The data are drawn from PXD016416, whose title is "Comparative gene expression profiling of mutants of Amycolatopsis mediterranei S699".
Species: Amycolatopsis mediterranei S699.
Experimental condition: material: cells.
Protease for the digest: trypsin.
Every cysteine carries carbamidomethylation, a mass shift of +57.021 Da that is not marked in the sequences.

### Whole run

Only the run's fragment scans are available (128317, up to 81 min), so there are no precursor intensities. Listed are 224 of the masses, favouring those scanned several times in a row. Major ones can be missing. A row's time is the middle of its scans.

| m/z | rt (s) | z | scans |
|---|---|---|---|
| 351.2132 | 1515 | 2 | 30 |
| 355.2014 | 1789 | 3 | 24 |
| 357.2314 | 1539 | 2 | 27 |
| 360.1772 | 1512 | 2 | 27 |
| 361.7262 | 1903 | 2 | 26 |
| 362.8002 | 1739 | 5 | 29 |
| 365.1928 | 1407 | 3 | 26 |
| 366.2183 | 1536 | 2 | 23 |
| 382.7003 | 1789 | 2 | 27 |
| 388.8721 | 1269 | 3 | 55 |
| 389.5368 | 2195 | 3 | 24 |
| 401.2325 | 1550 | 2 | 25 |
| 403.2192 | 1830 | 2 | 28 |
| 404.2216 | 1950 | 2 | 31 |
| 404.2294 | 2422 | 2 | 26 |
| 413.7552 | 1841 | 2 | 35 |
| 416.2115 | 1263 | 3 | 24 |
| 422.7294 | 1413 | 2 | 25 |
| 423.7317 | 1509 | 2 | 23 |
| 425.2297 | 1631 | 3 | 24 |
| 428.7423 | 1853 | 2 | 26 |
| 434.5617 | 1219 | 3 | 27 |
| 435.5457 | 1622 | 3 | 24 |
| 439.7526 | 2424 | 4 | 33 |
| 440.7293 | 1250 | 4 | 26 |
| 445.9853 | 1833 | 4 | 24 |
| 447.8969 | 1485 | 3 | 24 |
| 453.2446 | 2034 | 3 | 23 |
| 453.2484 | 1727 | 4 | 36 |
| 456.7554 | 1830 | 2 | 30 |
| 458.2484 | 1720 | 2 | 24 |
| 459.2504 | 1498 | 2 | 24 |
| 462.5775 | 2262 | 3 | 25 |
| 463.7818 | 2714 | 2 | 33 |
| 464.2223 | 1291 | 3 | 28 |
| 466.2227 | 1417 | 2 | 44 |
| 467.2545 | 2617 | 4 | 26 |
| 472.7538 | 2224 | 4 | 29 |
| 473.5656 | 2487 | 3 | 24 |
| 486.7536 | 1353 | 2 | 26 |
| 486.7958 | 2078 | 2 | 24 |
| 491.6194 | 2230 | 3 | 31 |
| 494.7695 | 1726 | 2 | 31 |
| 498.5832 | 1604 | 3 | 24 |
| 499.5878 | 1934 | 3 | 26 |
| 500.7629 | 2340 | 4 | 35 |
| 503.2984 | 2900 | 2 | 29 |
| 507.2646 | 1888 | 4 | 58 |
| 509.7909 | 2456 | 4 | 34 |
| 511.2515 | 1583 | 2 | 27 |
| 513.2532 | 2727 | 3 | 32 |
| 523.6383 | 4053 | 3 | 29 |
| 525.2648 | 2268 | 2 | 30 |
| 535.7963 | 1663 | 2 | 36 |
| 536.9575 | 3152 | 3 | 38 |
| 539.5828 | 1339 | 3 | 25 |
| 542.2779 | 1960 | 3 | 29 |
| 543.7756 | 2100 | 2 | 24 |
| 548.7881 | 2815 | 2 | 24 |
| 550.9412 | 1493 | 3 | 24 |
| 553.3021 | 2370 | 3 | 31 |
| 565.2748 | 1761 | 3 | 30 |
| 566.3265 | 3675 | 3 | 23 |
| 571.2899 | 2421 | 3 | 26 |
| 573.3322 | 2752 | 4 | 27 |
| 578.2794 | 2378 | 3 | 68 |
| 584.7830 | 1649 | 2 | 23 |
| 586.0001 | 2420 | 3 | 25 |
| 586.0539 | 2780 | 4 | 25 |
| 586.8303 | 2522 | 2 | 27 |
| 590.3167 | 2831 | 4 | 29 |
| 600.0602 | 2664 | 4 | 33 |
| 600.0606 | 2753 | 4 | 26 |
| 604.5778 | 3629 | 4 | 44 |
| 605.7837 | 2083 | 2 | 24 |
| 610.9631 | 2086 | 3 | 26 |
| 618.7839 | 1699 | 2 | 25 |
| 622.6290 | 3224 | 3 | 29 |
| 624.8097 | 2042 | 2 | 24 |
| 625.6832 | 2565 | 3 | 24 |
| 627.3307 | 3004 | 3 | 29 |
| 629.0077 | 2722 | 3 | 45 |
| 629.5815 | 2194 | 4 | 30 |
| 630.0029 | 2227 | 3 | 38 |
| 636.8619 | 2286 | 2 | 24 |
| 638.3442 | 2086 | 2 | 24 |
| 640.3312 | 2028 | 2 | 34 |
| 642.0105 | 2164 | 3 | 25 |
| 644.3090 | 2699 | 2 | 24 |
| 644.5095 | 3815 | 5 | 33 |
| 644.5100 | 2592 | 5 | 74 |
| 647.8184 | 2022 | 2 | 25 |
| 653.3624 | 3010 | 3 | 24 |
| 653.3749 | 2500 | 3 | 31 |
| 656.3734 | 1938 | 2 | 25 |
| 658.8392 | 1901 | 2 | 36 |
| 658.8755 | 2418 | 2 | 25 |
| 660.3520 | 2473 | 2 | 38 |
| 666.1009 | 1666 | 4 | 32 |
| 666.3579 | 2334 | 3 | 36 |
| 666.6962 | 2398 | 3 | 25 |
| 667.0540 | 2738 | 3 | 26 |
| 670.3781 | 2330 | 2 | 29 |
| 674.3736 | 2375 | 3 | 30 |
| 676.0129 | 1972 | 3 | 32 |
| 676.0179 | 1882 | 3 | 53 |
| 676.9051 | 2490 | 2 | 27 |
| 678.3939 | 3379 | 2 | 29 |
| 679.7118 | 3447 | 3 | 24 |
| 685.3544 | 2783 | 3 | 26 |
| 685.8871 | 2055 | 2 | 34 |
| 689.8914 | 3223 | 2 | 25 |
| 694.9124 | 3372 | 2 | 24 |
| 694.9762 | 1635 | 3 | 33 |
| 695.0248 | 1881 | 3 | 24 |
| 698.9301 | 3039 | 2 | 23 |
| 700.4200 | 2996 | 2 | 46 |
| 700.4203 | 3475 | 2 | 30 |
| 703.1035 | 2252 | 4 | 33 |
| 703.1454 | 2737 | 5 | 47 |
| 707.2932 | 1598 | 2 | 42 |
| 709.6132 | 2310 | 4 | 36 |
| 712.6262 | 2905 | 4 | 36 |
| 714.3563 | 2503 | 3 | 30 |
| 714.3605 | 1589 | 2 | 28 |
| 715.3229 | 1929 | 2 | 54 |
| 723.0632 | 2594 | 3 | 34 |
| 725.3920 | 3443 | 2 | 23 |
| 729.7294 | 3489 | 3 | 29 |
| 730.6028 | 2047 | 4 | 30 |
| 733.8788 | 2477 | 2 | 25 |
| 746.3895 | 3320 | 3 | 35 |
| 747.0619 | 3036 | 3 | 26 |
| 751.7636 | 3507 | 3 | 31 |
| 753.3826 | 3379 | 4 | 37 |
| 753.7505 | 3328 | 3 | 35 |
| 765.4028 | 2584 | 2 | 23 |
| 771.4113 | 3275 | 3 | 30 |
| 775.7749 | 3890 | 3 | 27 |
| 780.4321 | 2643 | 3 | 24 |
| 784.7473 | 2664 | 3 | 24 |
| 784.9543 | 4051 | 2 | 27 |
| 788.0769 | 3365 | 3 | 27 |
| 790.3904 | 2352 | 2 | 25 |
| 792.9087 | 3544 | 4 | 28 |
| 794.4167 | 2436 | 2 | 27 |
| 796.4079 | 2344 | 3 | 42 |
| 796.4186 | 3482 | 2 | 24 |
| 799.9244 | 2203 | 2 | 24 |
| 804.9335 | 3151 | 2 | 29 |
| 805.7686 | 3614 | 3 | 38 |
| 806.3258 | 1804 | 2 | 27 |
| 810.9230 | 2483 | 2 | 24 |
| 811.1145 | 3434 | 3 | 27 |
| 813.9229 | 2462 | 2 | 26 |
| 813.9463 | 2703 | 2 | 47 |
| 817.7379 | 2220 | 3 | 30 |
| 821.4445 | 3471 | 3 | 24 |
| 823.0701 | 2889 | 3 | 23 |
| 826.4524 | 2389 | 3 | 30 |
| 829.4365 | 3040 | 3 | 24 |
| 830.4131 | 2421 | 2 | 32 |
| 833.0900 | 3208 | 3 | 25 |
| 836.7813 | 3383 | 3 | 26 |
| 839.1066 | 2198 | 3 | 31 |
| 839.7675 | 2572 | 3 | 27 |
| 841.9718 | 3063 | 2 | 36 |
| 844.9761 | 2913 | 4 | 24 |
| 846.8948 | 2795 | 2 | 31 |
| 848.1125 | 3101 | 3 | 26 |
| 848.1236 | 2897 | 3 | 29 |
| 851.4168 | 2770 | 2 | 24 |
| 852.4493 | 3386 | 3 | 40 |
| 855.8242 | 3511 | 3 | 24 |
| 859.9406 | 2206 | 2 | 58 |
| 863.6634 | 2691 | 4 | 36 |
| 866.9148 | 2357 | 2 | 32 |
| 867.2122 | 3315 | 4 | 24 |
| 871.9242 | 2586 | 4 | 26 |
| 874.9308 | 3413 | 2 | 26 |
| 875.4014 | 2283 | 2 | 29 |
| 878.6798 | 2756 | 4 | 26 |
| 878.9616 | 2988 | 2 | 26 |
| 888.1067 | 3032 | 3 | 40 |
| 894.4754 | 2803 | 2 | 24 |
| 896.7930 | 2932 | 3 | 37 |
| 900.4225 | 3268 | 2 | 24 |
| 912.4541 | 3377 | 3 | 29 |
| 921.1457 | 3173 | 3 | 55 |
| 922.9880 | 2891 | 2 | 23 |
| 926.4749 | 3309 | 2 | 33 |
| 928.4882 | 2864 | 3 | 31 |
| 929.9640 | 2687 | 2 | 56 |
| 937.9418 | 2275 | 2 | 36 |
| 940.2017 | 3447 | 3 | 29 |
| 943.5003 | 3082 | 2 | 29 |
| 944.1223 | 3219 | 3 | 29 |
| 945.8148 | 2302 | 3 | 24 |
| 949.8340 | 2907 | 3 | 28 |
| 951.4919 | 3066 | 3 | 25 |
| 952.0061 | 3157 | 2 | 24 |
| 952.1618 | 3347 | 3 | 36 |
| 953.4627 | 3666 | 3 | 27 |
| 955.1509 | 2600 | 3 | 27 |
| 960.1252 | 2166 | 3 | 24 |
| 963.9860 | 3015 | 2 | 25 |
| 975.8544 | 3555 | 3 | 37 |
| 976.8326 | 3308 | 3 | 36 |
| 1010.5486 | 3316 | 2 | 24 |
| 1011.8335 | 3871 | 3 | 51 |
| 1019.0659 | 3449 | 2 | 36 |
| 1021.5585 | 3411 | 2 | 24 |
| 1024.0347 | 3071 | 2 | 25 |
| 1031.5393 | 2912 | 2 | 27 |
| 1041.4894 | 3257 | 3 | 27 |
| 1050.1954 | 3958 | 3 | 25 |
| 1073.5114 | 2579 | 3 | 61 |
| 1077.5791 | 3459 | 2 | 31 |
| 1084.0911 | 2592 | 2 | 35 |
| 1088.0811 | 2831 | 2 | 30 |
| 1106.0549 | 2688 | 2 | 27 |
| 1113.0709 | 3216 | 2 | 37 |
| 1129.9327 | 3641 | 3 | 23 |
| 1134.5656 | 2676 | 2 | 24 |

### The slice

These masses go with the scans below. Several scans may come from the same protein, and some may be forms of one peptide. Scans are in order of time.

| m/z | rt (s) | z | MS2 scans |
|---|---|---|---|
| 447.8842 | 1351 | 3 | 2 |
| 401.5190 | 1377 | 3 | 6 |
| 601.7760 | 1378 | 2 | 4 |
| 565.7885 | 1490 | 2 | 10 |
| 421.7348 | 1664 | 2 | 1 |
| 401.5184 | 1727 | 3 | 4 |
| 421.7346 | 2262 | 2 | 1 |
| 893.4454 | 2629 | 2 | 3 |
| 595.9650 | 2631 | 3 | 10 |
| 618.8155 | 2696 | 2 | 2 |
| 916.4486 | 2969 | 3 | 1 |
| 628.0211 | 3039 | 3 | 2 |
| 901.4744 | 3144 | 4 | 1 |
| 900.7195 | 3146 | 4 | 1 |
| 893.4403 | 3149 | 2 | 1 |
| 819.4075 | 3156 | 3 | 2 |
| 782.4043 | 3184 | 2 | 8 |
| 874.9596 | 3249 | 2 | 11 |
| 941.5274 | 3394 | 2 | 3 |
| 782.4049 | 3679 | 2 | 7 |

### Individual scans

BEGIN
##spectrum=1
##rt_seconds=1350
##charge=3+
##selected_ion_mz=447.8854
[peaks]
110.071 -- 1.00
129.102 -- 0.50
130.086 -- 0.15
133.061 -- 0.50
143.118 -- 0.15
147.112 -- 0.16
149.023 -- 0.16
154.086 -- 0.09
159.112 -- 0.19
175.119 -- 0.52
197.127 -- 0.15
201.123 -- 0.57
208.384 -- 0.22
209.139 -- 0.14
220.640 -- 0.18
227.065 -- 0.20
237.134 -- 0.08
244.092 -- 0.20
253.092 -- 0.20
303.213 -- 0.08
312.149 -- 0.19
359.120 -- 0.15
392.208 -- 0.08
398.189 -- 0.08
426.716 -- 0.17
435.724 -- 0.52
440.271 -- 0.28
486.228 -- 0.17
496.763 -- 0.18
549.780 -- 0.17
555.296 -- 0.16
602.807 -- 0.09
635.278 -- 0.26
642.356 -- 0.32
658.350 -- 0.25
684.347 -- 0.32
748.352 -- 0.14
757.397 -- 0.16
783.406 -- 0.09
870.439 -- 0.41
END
Proposed peptide: DQDISVEDHKR (confident)
Protein: Taurine dioxygenase (RAM_20185, A0A9R0U9C1)
Labelled peaks:
mz,ion
110.071,Imm-H
201.123,internal IS
175.119,y1
435.724,y7++
870.439,y7
684.347,y5
440.271,y3
253.092,internal DH
227.065,b2-NH3
244.092,b2
220.640,y3++
549.780,y9++
426.716,y7-H2O++
555.296,y4
359.120,b3
783.406,y6
303.213,y2
392.208,y6++

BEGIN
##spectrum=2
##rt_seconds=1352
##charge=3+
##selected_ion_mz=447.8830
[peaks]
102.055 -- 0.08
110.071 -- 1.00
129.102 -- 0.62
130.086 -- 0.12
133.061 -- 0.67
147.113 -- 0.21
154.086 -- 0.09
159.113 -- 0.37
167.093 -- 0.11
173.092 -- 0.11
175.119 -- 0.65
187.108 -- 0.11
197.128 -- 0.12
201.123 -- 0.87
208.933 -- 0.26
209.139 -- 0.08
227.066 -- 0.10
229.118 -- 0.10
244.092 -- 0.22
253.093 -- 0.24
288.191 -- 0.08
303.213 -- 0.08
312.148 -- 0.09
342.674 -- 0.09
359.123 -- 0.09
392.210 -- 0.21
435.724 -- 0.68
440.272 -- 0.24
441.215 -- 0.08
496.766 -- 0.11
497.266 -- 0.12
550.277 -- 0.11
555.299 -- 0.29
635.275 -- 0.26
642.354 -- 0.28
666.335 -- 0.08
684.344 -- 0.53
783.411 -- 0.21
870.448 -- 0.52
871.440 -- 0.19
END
The same precursor as scan 1 and at about the same time. Recurring here: that scan's y2, y3, y4, y5, y6, y6++, y7 and y7++.
Proposed peptide: DQDISVEDHKR (confident)
Protein: Taurine dioxygenase (RAM_20185, A0A9R0U9C1)
Labelled peaks:
mz,ion
110.071,Imm-H
201.123,internal IS
435.724,y7++
175.119,y1
684.344,y5
870.448,y7
159.113,internal SV-CO
555.299,y4
440.272,y3
253.093,internal DH
244.092,b2
783.411,y6
392.210,y6++
187.108,internal SV
229.118,internal DI
227.066,b2-NH3
359.123,b3
342.674,y5++
102.055,Imm-E
303.213,y2
666.335,y5-H2O

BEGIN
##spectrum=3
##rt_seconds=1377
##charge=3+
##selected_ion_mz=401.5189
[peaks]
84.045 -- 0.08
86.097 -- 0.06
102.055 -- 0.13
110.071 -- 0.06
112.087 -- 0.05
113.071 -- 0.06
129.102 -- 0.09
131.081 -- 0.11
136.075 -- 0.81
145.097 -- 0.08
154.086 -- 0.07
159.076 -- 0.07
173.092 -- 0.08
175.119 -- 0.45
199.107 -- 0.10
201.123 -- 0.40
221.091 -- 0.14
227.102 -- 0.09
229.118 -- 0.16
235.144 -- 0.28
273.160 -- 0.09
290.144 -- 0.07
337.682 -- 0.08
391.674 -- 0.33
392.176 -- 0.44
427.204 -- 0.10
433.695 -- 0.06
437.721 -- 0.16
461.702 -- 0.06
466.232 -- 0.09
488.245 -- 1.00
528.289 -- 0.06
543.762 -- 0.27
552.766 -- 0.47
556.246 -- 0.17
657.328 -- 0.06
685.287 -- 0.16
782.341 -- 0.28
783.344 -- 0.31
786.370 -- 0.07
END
Proposed peptide: VYGTPEEHDR (confident)
Protein: Transketolase (RAM_03330, A0A9R0NR95)
Labelled peaks:
mz,ion
136.075,Imm-Y
175.119,y1
391.674,y6++
235.144,a2
782.341,y6
556.246,y4
685.287,y5
102.055,Imm-E
427.204,y3
84.045,Imm-E-H2O
290.144,y2
461.702,y8-H2O++
110.071,Imm-H
112.087,Imm-R-NH3

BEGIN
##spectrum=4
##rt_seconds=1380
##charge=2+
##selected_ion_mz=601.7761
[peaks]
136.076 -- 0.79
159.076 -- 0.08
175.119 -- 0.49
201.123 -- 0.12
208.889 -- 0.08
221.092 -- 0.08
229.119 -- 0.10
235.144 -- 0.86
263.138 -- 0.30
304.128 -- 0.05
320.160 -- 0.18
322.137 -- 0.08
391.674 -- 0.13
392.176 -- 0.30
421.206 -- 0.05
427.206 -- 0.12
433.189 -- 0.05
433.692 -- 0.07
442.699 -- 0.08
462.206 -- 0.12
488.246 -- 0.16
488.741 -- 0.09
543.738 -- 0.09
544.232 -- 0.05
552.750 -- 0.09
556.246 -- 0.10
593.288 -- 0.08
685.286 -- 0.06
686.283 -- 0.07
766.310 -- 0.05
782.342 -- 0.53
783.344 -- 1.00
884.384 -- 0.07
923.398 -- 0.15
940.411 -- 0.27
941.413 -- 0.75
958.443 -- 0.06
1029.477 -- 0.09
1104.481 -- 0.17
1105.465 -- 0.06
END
The same neutral mass as scan 3, in a different charge state and at about the same time. Recurring here: scan 3's y1, y3, y4, y5, y6 and y6++.
Proposed peptide: VYGTPEEHDR (confident)
Protein: Transketolase (RAM_03330, A0A9R0NR95)
Labelled peaks:
mz,ion
235.144,a2
136.076,Imm-Y
782.342,y6
175.119,y1
263.138,b2
940.411,y8
320.160,b3
391.674,y6++
427.206,y3
556.246,y4
322.137,internal YGT
221.092,internal YG
159.076,internal GT
685.286,y5
433.189,y7-H2O++
421.206,b4
304.128,internal YGT-H2O

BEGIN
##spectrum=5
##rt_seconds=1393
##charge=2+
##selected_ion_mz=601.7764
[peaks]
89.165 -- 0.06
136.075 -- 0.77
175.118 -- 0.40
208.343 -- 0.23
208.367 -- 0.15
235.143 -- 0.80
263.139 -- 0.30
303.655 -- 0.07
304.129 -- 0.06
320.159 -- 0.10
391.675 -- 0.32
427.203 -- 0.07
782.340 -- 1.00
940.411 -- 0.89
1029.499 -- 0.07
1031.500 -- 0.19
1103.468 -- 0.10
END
The same precursor as scan 4 and at about the same time. Recurring here: that scan's b2, b3, y1, y3, y6, y6++ and y8.
Proposed peptide: VYGTPEEHDR (confident)
Protein: Transketolase (RAM_03330, A0A9R0NR95)
Labelled peaks:
mz,ion
782.340,y6
940.411,y8
235.143,a2
136.075,Imm-Y
175.118,y1
391.675,y6++
263.139,b2
1103.468,y9
320.159,b3
427.203,y3

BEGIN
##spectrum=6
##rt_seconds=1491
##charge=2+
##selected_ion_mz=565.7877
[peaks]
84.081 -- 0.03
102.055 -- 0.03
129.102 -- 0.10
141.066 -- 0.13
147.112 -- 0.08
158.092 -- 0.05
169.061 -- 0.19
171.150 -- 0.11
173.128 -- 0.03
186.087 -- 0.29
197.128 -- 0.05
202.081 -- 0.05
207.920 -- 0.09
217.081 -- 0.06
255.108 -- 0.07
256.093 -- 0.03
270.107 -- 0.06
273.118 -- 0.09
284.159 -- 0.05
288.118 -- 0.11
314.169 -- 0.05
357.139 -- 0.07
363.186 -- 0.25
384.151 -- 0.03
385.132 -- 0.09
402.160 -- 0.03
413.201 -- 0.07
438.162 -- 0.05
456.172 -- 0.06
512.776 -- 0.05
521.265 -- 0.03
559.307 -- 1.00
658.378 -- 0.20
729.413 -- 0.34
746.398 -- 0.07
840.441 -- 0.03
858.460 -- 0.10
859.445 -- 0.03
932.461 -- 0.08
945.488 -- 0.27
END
Proposed peptide: ANSEAVPVSEK (confident)
Protein: Transketolase (RAM_03330, A0A9R0NR95)
Labelled peaks:
mz,ion
559.307,y5
729.413,y7
186.087,b2
945.488,y9
363.186,y3
658.378,y6
169.061,b2-NH3
288.118,internal SEA
129.102,y1-H2O
858.460,y8
385.132,b4-NH3
273.118,b3
147.112,y1
255.108,b3-H2O
413.201,internal PVSE
270.107,internal SEA-H2O
217.081,internal SE
456.172,b5-NH3
197.128,internal VP
202.081,internal NS
284.159,internal PVS
158.092,a2
521.265,y10-H2O++
256.093,b3-NH3
84.081,Imm-K-NH3
384.151,b4-H2O
102.055,Imm-E
840.441,y8-H2O
402.160,b4

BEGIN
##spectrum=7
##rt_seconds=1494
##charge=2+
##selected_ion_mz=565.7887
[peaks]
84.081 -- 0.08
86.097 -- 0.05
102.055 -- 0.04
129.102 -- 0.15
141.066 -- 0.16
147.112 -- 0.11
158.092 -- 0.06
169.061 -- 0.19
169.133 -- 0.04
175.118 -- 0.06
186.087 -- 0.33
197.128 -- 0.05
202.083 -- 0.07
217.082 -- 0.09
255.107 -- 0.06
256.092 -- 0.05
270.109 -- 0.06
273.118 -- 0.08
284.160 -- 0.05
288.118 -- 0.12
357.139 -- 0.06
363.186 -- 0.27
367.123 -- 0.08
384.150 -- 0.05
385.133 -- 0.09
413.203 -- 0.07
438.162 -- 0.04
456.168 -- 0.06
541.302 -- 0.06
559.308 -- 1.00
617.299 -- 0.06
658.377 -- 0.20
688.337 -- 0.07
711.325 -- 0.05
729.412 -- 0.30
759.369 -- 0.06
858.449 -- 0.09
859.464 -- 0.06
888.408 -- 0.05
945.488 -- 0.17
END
The same precursor as scan 6 and at about the same time. The peaks in common include that scan's b3, y1, y3, y5, y6, y7, y8 and y9.
Proposed peptide: ANSEAVPVSEK (confident)
Protein: Transketolase (RAM_03330, A0A9R0NR95)
Labelled peaks:
mz,ion
559.308,y5
186.087,b2
729.412,y7
363.186,y3
658.377,y6
169.061,b2-NH3
945.488,y9
129.102,y1-H2O
288.118,internal SEA
147.112,y1
858.449,y8
217.082,internal SE
385.133,b4-NH3
273.118,b3
84.081,Imm-K-NH3
413.203,internal PVSE
202.083,internal NS
270.109,internal SEA-H2O
158.092,a2
541.302,y5-H2O
456.168,b5-NH3
255.107,b3-H2O
284.160,internal PVS
384.150,b4-H2O
197.128,internal VP
256.092,b3-NH3
102.055,Imm-E
169.133,internal VP-CO

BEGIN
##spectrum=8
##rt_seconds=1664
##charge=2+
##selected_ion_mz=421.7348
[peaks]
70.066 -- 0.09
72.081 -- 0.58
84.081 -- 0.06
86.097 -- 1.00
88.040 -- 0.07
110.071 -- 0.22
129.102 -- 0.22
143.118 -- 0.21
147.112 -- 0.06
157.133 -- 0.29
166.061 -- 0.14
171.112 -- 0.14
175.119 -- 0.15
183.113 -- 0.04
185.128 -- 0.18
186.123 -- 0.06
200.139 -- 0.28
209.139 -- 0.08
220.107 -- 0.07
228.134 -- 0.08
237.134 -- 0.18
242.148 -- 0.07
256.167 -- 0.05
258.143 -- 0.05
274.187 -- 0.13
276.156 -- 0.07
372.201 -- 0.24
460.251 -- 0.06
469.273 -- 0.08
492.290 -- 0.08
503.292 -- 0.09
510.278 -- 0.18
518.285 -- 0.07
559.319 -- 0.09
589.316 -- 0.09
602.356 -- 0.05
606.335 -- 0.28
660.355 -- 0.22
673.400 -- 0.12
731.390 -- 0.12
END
Proposed peptide: VHNFGIR (confident)
Protein: Transketolase (RAM_03330, A0A9R0NR95)
Labelled peaks:
mz,ion
86.097,Imm-L/I
72.081,Imm-V
606.335,y5
372.201,y6++
110.071,Imm-H
143.118,internal GI-CO
237.134,b2
175.119,y1
171.112,internal GI
492.290,y4
209.139,a2

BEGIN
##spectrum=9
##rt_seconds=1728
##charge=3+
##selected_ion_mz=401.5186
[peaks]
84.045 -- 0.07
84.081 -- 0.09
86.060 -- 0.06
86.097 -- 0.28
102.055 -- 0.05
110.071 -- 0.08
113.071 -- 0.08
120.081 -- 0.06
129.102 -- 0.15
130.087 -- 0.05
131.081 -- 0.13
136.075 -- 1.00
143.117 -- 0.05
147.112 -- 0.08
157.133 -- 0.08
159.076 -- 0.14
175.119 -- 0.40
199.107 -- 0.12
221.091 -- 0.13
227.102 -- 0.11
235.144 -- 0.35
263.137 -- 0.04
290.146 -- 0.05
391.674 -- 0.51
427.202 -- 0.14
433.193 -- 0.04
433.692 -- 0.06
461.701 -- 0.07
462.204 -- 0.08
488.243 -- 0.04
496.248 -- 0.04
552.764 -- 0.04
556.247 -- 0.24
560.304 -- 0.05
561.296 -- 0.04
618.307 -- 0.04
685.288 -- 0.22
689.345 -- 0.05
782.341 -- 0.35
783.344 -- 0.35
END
Same precursor as scan 3, but 6 min later. Shared peaks include that scan's y1, y2, y3, y4, y5, y6 and y6++.
Proposed peptide: VYGTPEEHDR (confident)
Protein: Transketolase (RAM_03330, A0A9R0NR95)
Labelled peaks:
mz,ion
136.075,Imm-Y
391.674,y6++
175.119,y1
783.344,y6 isotope
782.341,y6
235.144,a2
556.247,y4
685.288,y5
159.076,internal GT
427.202,y3
221.091,internal YG
131.081,internal GT-CO
199.107,internal TP
227.102,internal PE
110.071,Imm-H
462.204,y8-H2O++ isotope
461.701,y8-H2O++
84.045,Imm-E-H2O
290.146,y2
102.055,Imm-E
433.193,y7-H2O++
263.137,b2

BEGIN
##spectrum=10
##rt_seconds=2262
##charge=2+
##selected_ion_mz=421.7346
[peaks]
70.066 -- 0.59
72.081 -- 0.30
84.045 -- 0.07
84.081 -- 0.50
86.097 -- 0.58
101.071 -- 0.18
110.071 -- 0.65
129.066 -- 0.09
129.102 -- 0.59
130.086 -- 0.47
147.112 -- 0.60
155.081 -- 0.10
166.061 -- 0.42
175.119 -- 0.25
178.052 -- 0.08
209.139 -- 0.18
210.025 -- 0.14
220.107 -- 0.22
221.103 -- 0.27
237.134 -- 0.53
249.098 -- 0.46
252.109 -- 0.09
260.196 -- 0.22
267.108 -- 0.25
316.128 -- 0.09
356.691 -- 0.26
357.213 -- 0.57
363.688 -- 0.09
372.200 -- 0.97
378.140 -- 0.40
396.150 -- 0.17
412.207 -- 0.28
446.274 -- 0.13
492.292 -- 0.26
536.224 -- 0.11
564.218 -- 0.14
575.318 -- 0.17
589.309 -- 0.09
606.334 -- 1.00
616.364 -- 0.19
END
The same precursor as scan 8, but 10 min later. Shared peaks include that scan's b2, y1, y4, y5 and y6++.
Proposed peptide: VHNFGIR (confident)
Protein: Transketolase (RAM_03330, A0A9R0NR95)
Labelled peaks:
mz,ion
606.334,y5
372.200,y6++
110.071,Imm-H
86.097,Imm-L/I
237.134,b2
72.081,Imm-V
492.292,y4
175.119,y1
209.139,a2
589.309,y5-NH3
363.688,y6-NH3++

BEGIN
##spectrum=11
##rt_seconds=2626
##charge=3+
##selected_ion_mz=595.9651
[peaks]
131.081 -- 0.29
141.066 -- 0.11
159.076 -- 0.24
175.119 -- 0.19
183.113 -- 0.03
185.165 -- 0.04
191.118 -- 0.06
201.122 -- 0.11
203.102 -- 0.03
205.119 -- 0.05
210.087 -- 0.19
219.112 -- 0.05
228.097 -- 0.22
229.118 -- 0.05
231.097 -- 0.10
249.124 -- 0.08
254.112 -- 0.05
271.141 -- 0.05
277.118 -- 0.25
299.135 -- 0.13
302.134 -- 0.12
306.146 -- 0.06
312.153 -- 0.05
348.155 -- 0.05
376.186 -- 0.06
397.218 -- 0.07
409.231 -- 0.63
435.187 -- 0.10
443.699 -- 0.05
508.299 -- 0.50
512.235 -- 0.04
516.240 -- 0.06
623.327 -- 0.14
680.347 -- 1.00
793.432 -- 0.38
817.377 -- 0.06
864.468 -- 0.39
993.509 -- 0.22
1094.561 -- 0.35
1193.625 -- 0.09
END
Proposed peptide: GTSAFEVTEALGDVPHR (confident)
Protein: Transketolase (RAM_03330, A0A9R0NR95)
Labelled peaks:
mz,ion
680.347,y6
409.231,y3
508.299,y4
864.468,y8
793.432,y7
1094.561,y10
131.081,a2
277.118,internal FE
159.076,b2
993.509,y9
228.097,b3-H2O
175.119,y1
623.327,y5
299.135,b4-H2O
302.134,internal TEA
141.066,b2-H2O
201.122,internal VT
231.097,internal TE
435.187,internal SAFE
1193.625,y11
249.124,internal FE-CO
397.218,y7++
306.146,internal SAF
376.186,internal FEV
191.118,internal AF-CO
205.119,y3++
219.112,internal AF
229.118,internal EV
348.155,internal AFE
312.153,internal DVP
203.102,internal TE-CO
183.113,internal VT-H2O

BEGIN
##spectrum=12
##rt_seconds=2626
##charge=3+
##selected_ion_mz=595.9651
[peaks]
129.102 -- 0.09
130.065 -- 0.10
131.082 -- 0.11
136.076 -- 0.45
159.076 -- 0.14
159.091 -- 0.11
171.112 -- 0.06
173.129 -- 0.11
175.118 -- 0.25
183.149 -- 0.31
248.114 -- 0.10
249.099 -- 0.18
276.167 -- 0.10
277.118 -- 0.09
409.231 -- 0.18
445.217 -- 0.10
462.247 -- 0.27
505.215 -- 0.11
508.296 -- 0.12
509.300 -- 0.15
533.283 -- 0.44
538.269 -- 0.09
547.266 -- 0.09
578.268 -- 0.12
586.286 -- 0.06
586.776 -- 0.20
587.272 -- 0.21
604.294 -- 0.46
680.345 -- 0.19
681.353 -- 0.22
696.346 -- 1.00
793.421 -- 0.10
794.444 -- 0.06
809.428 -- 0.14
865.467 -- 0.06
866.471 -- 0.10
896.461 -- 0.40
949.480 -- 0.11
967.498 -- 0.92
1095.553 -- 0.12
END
Same precursor as scan 11 and at about the same time. Shared peaks include that scan's b2, y1, y3, y4 and y6.
Proposed peptide: GTSAFEVTEALGDVPHR (fairly confident)
Protein: Transketolase (RAM_03330, A0A9R0NR95)
Labelled peaks:
mz,ion
175.118,y1
680.345,y6
409.231,y3
159.076,b2
508.296,y4
131.082,a2
Looks chimeric with: QHQQGKPTSTNPIASIYAWTR, charge 4, m/z 596.81; its peaks: y2 276.167, y3 462.247, y4 533.283, y5 696.346, y6 809.428, y7 896.461, y8 967.498

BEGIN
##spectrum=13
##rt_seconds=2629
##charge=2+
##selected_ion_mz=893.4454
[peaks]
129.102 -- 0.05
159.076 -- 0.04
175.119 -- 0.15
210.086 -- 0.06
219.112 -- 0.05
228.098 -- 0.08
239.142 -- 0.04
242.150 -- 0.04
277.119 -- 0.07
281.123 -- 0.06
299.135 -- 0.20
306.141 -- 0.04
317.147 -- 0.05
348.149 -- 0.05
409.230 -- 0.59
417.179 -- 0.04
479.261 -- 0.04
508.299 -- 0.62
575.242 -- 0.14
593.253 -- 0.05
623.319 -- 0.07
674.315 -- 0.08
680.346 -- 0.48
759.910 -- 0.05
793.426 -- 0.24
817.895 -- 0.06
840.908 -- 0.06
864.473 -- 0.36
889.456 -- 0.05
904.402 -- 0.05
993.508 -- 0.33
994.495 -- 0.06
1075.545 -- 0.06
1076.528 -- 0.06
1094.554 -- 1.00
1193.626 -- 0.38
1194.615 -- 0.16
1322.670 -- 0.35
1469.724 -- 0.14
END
The same neutral mass as scan 11, at another charge and at about the same time. Recurring here: scan 11's y4, y5, y6, y7, y8, y9, y10 and y11.
Proposed peptide: GTSAFEVTEALGDVPHR (confident)
Protein: Transketolase (RAM_03330, A0A9R0NR95)
Labelled peaks:
mz,ion
1094.554,y10
508.299,y4
409.230,y3
680.346,y6
1193.626,y11
864.473,y8
1322.670,y12
993.508,y9
793.426,y7
299.135,b4-H2O
175.119,y1
1469.724,y13
575.242,b6-H2O
674.315,b7-H2O
228.098,b3-H2O
277.119,internal FE
623.319,y5
317.147,b4
593.253,b6
219.112,internal AF
904.402,b9-H2O
159.076,b2
242.150,internal ALG

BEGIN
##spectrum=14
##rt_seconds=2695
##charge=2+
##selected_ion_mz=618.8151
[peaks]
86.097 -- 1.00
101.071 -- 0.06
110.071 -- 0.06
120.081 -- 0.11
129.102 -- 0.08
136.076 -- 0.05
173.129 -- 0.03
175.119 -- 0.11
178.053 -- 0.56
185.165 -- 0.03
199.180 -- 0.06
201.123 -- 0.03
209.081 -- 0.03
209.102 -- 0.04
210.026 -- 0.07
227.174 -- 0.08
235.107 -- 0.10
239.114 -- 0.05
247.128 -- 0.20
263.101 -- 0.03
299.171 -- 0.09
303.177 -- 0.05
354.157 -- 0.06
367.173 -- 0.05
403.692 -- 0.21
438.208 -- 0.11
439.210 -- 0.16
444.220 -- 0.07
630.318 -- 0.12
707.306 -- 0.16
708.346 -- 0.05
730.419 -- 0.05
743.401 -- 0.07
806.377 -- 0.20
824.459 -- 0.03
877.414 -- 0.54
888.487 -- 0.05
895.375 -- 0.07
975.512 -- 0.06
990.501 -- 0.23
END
Proposed peptide: THQAPGDVALLD (confident)
Protein: Transketolase (RAM_03330, A0A9R0NR95)
Labelled peaks:
mz,ion
86.097,Imm-L/I
877.414,b9
990.501,b10
403.692,b8++
806.377,b8
247.128,y2
439.210,b9++
707.306,b7
438.208,b4
227.174,internal LL
110.071,Imm-H
101.071,Imm-Q
354.157,b7++
199.180,internal LL-CO
367.173,b3
239.114,b2

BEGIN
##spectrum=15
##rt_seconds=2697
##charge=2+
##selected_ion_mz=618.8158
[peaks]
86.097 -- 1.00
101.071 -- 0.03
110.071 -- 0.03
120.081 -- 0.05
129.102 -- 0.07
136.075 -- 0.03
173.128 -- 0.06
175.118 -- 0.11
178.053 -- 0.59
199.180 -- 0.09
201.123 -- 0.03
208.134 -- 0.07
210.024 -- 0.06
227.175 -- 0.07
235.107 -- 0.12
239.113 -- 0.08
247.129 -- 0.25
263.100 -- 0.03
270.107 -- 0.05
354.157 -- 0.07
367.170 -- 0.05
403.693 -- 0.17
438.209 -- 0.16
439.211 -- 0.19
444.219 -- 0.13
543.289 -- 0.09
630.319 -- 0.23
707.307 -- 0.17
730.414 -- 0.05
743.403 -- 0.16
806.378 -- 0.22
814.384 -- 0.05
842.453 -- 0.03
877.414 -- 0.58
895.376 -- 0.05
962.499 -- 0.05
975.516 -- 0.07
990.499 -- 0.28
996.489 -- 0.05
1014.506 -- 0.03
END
The same precursor as scan 14 and at about the same time. The peaks in common include scan 14's b7, b7++, b8, b8++, b9, b9++, b10 and y2.
Proposed peptide: THQAPGDVALLD (confident)
Protein: Transketolase (RAM_03330, A0A9R0NR95)
Labelled peaks:
mz,ion
86.097,Imm-L/I
877.414,b9
990.499,b10
247.129,y2
806.378,b8
439.211,b9++
707.307,b7
403.693,b8++
438.209,b4
199.180,internal LL-CO
543.289,b11-H2O++
239.113,b2
354.157,b7++
227.175,internal LL
367.170,b3
270.107,internal PGD
962.499,a10
110.071,Imm-H
101.071,Imm-Q

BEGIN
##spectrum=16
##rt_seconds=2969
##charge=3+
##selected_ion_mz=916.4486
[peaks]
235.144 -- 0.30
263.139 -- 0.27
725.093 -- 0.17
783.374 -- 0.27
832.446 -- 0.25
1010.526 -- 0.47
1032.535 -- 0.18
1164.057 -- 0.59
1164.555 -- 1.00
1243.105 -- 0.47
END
Proposed peptide: VYGTPEEHDRLFGVDAESLADSIAR (tentative)
Protein: Transketolase (RAM_03330, A0A9R0NR95), if the peptide is right
Labelled peaks:
mz,ion
1164.555,y21++ isotope
1164.057,y21++
1243.105,y23++
235.144,a2
263.139,b2
832.446,y8
1032.535,y10

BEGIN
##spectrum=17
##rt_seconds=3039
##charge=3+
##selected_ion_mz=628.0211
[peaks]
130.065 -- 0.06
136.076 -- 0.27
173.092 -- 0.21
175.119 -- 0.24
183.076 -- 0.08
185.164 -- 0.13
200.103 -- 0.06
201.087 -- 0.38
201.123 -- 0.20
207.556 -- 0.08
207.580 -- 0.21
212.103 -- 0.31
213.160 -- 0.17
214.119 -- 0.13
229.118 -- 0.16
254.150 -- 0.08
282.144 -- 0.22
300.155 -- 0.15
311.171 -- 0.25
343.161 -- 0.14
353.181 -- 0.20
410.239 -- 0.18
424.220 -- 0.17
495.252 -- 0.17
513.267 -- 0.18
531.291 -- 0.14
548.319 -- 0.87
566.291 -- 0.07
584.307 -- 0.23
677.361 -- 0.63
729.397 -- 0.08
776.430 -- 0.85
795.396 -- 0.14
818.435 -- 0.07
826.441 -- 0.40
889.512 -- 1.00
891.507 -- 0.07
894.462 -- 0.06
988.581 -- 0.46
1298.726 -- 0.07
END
Proposed peptide: EAVAAAAPNVVLVEPYLR (confident)
Protein: Transketolase (RAM_03330, A0A9R0NR95)
Labelled peaks:
mz,ion
889.512,y7
548.319,y4
776.430,y6
677.361,y5
988.581,y8
201.087,b2
212.103,internal PN
136.076,Imm-Y
311.171,internal PNV
175.119,y1
584.307,b7
282.144,b3-H2O
173.092,a2
353.181,b4-H2O
201.123,internal VE-CO
513.267,b6
410.239,internal PNVV
495.252,b6-H2O
424.220,b5-H2O
213.160,internal VL
229.118,internal VE
300.155,b3
795.396,b9
531.291,y4-NH3
214.119,internal NV
185.164,internal VL-CO
183.076,b2-H2O
566.291,b7-H2O
894.462,b10

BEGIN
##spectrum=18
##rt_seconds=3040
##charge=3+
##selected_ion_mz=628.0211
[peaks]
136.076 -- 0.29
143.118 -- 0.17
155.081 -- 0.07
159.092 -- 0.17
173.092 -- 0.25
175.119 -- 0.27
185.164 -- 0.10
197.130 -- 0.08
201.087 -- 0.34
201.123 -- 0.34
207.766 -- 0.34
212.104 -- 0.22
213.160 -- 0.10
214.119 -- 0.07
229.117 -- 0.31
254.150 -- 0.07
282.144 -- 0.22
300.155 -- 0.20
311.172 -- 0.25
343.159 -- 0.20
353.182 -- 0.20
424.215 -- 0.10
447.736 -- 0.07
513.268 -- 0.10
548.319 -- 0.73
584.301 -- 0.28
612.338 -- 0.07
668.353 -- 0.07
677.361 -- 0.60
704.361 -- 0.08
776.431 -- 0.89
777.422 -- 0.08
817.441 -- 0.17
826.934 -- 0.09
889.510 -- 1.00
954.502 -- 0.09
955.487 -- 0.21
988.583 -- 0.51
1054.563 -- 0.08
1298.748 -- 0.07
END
The same precursor as scan 17 and at about the same time. The peaks in common include that scan's b6, b7, y1, y4, y5, y6, y7 and y8.
Proposed peptide: EAVAAAAPNVVLVEPYLR (confident)
Protein: Transketolase (RAM_03330, A0A9R0NR95)
Labelled peaks:
mz,ion
889.510,y7
776.431,y6
548.319,y4
677.361,y5
988.583,y8
201.123,internal VE-CO
201.087,b2
229.117,internal VE
136.076,Imm-Y
584.301,b7
175.119,y1
173.092,a2
311.172,internal PNV
282.144,b3-H2O
212.104,internal PN
353.182,b4-H2O
300.155,b3
185.164,internal VL-CO
213.160,internal VL
513.268,b6
424.215,b5-H2O
1298.748,y11
214.119,internal NV

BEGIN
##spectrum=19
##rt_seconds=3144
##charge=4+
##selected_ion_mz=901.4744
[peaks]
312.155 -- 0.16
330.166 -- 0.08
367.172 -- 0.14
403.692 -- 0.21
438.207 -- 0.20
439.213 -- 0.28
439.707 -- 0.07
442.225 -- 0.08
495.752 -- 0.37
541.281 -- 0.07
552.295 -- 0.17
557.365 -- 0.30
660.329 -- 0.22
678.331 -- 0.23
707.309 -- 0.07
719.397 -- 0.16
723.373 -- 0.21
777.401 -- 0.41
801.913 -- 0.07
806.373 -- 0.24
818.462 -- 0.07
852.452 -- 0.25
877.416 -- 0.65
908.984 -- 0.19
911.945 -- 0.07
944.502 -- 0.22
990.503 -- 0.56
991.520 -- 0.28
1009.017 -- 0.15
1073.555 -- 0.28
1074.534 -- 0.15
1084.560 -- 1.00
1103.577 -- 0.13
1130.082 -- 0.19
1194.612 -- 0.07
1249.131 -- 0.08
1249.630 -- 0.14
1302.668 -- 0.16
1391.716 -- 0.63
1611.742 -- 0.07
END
Proposed peptide: THQAPGDVALLDTLPGWTVHVPGHEDEVAPLLSK selected as M+3 (fairly confident)
Protein: Transketolase (RAM_03330, A0A9R0NR95)
Labelled peaks:
mz,ion
1084.560,y20++
877.416,b9
1391.716,y13
990.503,b10
495.752,b10++
557.365,y5
439.213,b9++
806.373,b8
678.331,internal PGWTVH
660.329,b13++
723.373,y20+++
403.692,b8++
438.207,b4
552.295,b11++
312.155,internal LDT-H2O
367.172,b3
1249.630,y23++ isotope
1103.577,b11
330.166,internal LDT
1249.131,y23++
707.309,b7

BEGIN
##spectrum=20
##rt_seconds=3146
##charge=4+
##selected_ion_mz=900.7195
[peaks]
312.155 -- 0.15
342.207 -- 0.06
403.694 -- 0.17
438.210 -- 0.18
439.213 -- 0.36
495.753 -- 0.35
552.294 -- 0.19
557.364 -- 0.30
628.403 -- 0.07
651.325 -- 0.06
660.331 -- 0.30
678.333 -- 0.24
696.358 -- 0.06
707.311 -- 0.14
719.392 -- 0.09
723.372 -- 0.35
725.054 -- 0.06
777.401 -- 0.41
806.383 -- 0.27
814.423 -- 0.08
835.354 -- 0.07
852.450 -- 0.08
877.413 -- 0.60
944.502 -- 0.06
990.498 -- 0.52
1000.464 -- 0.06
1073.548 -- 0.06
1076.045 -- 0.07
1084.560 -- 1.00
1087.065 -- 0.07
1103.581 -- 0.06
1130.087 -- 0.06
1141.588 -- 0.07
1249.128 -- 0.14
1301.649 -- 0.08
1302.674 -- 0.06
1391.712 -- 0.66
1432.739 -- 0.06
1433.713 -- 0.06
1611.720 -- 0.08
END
Against scan 15, this peptide measures about 2363.23 Da heavier. The peaks in common include scan 15's b4, b7, b8, b8++, b9, b9++ and b10.
Proposed peptide: THQAPGDVALLDTLPGWTVHVPGHEDEVAPLLSK (fairly confident)
Protein: Transketolase (RAM_03330, A0A9R0NR95)
Labelled peaks:
mz,ion
1084.560,y20++
1391.712,y13
877.413,b9
990.498,b10
439.213,b9++
723.372,y20+++
495.753,b10++
660.331,b13++
557.364,y5
806.383,b8
678.333,internal PGWTVH
552.294,b11++
438.210,b4
403.694,b8++
707.311,b7
1249.128,y23++
1301.649,b13-H2O
814.423,y15++
628.403,y6
1076.045,y20-NH3++
651.325,b13-H2O++
1432.739,b14
1103.581,b11
696.358,y13++

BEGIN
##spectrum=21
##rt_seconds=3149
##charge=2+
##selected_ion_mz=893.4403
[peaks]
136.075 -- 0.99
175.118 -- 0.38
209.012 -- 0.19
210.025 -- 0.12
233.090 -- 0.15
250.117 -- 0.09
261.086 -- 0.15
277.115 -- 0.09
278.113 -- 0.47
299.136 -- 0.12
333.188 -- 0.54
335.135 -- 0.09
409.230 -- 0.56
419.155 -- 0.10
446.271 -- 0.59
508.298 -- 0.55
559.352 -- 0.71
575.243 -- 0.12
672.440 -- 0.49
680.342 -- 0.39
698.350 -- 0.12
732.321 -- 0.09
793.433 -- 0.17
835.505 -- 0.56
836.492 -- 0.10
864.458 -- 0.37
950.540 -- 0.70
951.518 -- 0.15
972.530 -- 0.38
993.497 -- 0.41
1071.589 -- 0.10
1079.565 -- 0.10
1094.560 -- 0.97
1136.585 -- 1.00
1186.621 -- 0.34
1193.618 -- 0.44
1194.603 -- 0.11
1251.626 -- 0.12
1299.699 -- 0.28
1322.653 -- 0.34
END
The same neutral mass as scan 11, in a different charge state, but 9 min later. Shared peaks include scan 11's y3, y4, y6, y7, y8, y9, y10 and y11.
Proposed peptide: GTSAFEVTEALGDVPHR (confident)
Protein: Transketolase (RAM_03330, A0A9R0NR95)
Labelled peaks:
mz,ion
1094.560,y10
409.230,y3
508.298,y4
1193.618,y11
993.497,y9
680.342,y6
175.118,y1
864.458,y8
1322.653,y12
793.433,y7
299.136,b4-H2O
575.243,b6-H2O

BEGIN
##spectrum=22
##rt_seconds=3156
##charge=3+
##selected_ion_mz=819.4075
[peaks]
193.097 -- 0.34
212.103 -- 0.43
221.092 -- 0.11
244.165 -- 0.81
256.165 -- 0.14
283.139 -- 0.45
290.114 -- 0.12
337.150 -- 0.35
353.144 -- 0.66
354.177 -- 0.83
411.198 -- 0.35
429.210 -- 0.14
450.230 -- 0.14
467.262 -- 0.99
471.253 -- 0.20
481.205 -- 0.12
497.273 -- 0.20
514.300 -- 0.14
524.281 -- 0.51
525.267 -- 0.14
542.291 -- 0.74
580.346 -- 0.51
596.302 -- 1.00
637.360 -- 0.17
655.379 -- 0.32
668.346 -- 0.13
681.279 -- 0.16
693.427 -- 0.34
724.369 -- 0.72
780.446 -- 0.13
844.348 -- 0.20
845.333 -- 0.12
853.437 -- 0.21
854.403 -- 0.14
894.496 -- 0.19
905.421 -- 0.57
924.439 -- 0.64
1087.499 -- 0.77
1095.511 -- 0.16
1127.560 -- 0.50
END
Proposed peptide: no confident match

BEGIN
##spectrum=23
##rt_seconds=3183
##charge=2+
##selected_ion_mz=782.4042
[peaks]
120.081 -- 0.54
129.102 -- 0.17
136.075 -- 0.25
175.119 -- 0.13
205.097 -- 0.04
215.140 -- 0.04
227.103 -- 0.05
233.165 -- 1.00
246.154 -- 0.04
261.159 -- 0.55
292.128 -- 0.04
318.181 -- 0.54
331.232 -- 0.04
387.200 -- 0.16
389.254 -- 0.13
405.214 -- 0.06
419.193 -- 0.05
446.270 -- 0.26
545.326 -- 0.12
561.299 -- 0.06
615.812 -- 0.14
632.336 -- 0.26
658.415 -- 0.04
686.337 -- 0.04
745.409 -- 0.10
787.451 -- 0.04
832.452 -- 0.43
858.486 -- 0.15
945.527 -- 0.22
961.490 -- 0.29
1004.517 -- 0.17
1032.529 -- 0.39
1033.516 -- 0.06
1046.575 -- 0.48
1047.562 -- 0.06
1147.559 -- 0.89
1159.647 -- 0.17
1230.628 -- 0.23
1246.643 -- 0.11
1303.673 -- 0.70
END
Proposed peptide: LFGVDAESLADSIAR (confident)
Protein: Transketolase (RAM_03330, A0A9R0NR95)
Labelled peaks:
mz,ion
233.165,a2
1147.559,y11
261.159,b2
120.081,Imm-F
318.181,b3
832.452,y8
1032.529,y10
961.490,y9
632.336,y6
446.270,y4
175.119,y1
561.299,y5
419.193,internal FGVD
205.097,internal FG
246.154,y2
Looks chimeric with: LFGSITSAEIVDAIK, charge 2, m/z 782.43; its peaks: y3 331.232, b4 405.214, y5 545.326, y6 658.415, y7 787.451, y8 858.486, y9 945.527, y10 1046.575

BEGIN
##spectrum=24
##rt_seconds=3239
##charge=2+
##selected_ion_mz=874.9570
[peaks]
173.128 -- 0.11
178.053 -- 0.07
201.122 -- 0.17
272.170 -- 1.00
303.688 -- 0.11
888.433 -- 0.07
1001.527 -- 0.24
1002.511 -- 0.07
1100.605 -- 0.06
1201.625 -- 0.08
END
Proposed peptide: TVFAETVIESLATDPR (fairly confident)
Protein: Transketolase (RAM_03330, A0A9R0NR95)
Labelled peaks:
mz,ion
272.170,y2
1001.527,y9
201.122,b2
173.128,a2
1201.625,y11
888.433,y8
1100.605,y10

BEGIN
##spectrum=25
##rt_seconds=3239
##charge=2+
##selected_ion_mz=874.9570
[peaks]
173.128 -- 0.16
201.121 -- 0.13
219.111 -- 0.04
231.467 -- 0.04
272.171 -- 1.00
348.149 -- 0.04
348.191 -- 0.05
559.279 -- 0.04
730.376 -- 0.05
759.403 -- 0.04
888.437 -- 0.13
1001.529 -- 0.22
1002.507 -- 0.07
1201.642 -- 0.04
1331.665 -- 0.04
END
Same precursor as scan 24 and at about the same time. The peaks in common include that scan's b2, y2, y8, y9 and y11.
Proposed peptide: TVFAETVIESLATDPR (confident)
Protein: Transketolase (RAM_03330, A0A9R0NR95)
Labelled peaks:
mz,ion
272.171,y2
1001.529,y9
173.128,a2
201.121,b2
888.437,y8
348.191,b3
730.376,b7-H2O
219.111,internal FA
1201.642,y11
759.403,y7
559.279,y5

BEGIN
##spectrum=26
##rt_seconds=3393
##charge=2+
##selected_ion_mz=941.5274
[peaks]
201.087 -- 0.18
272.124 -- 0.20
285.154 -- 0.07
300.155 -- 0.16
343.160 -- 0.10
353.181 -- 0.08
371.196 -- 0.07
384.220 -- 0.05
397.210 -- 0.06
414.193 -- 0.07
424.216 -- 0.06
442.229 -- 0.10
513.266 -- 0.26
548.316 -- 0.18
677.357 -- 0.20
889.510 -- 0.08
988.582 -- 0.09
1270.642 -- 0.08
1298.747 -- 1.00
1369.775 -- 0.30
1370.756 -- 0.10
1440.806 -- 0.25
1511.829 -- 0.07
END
Same neutral mass as scan 17, at another charge, but 6 min later. The peaks in common include scan 17's b2, b3, b6, y4, y5, y7 and y8.
Proposed peptide: EAVAAAAPNVVLVEPYLR (confident)
Protein: Transketolase (RAM_03330, A0A9R0NR95)
Labelled peaks:
mz,ion
1298.747,y11
1369.775,y12
513.266,b6
1440.806,y13
677.357,y5
548.316,y4
201.087,b2
300.155,b3
442.229,b5
988.582,y8
889.510,y7
353.181,b4-H2O
285.154,internal AAAA
371.196,b4
1511.829,y14
424.216,b5-H2O

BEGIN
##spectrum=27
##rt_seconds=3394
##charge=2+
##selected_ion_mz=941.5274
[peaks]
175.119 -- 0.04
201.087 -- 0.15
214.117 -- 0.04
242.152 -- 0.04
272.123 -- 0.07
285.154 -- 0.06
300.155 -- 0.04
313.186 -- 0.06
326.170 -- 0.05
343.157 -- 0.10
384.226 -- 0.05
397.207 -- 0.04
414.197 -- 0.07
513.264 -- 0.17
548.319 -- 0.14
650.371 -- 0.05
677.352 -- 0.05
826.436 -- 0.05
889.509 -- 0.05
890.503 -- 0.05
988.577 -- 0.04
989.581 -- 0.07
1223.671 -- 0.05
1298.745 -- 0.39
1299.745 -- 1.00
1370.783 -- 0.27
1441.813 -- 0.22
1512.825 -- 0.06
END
Same precursor as scan 26 and at about the same time. Shared peaks include scan 26's b2, b3, b6, y4, y7, y8 and y11.
Proposed peptide: EAVAAAAPNVVLVEPYLR (confident)
Protein: Transketolase (RAM_03330, A0A9R0NR95)
Labelled peaks:
mz,ion
1298.745,y11
513.264,b6
201.087,b2
548.319,y4
285.154,internal AAAA
313.186,internal NVV
889.509,y7
326.170,internal VEP
988.577,y8
175.119,y1
214.117,internal AAA
300.155,b3

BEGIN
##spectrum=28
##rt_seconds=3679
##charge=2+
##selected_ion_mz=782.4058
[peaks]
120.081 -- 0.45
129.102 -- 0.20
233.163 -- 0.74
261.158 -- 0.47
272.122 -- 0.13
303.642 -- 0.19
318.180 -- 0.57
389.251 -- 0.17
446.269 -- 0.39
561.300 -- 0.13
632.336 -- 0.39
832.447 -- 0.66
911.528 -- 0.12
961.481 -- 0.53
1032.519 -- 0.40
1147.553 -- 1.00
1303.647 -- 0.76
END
The same precursor as scan 23, but 8 min later. Shared peaks include that scan's b3, y4, y5, y6, y8, y9, y10 and y11.
Proposed peptide: LFGVDAESLADSIAR (confident)
Protein: Transketolase (RAM_03330, A0A9R0NR95)
Labelled peaks:
mz,ion
1147.553,y11
1303.647,y13
233.163,a2
832.447,y8
318.180,b3
961.481,y9
261.158,b2
120.081,Imm-F
1032.519,y10
632.336,y6
446.269,y4
561.300,y5
272.122,internal GVD

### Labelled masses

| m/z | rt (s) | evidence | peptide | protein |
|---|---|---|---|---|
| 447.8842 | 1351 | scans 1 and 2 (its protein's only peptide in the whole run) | DQDISVEDHKR | Taurine dioxygenase (A0A9R0U9C1) (rests on one peptide) |
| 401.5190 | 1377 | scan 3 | VYGTPEEHDR | Transketolase (A0A9R0NR95) |
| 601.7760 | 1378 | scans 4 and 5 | VYGTPEEHDR | Transketolase (A0A9R0NR95) |
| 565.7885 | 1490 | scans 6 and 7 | ANSEAVPVSEK | Transketolase (A0A9R0NR95) |
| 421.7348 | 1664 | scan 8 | VHNFGIR | Transketolase (A0A9R0NR95) |
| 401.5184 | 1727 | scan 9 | VYGTPEEHDR | Transketolase (A0A9R0NR95) |
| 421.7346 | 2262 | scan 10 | VHNFGIR | Transketolase (A0A9R0NR95) |
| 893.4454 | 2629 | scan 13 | GTSAFEVTEALGDVPHR | Transketolase (A0A9R0NR95) |
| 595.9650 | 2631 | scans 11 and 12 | GTSAFEVTEALGDVPHR | Transketolase (A0A9R0NR95) |
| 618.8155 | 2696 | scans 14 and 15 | THQAPGDVALLD | Transketolase (A0A9R0NR95) |
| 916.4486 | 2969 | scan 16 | VYGTPEEHDRLFGVDAESLADSIAR (uncertain) | Transketolase (A0A9R0NR95), if the peptide is right |
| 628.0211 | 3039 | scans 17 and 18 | EAVAAAAPNVVLVEPYLR | Transketolase (A0A9R0NR95) |
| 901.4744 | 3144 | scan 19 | THQAPGDVALLDTLPGWTVHVPGHEDEVAPLLSK selected as M+3 | Transketolase (A0A9R0NR95) |
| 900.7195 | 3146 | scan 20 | THQAPGDVALLDTLPGWTVHVPGHEDEVAPLLSK | Transketolase (A0A9R0NR95) |
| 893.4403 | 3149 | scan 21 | GTSAFEVTEALGDVPHR | Transketolase (A0A9R0NR95) |
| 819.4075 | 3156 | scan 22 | no label | - |
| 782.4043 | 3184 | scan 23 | LFGVDAESLADSIAR | Transketolase (A0A9R0NR95) |
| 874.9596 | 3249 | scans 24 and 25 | TVFAETVIESLATDPR | Transketolase (A0A9R0NR95) |
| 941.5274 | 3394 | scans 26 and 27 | EAVAAAAPNVVLVEPYLR | Transketolase (A0A9R0NR95) |
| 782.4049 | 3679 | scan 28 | LFGVDAESLADSIAR | Transketolase (A0A9R0NR95) |

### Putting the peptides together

- Scans 3, 4, 5, 6, 7, 8, 9, 10, 11, 12, 13, 14, 15, 17, 18, 19, 20, 21, 23, 24, 25, 26, 27 and 28: 9 peptides of Transketolase (RAM_03330, A0A9R0NR95). These scans cover residues 12-27, 51-57, 120-153, 169-179, 228-262 and 276-300 of its 303 residues. Scan 16 may belong here too.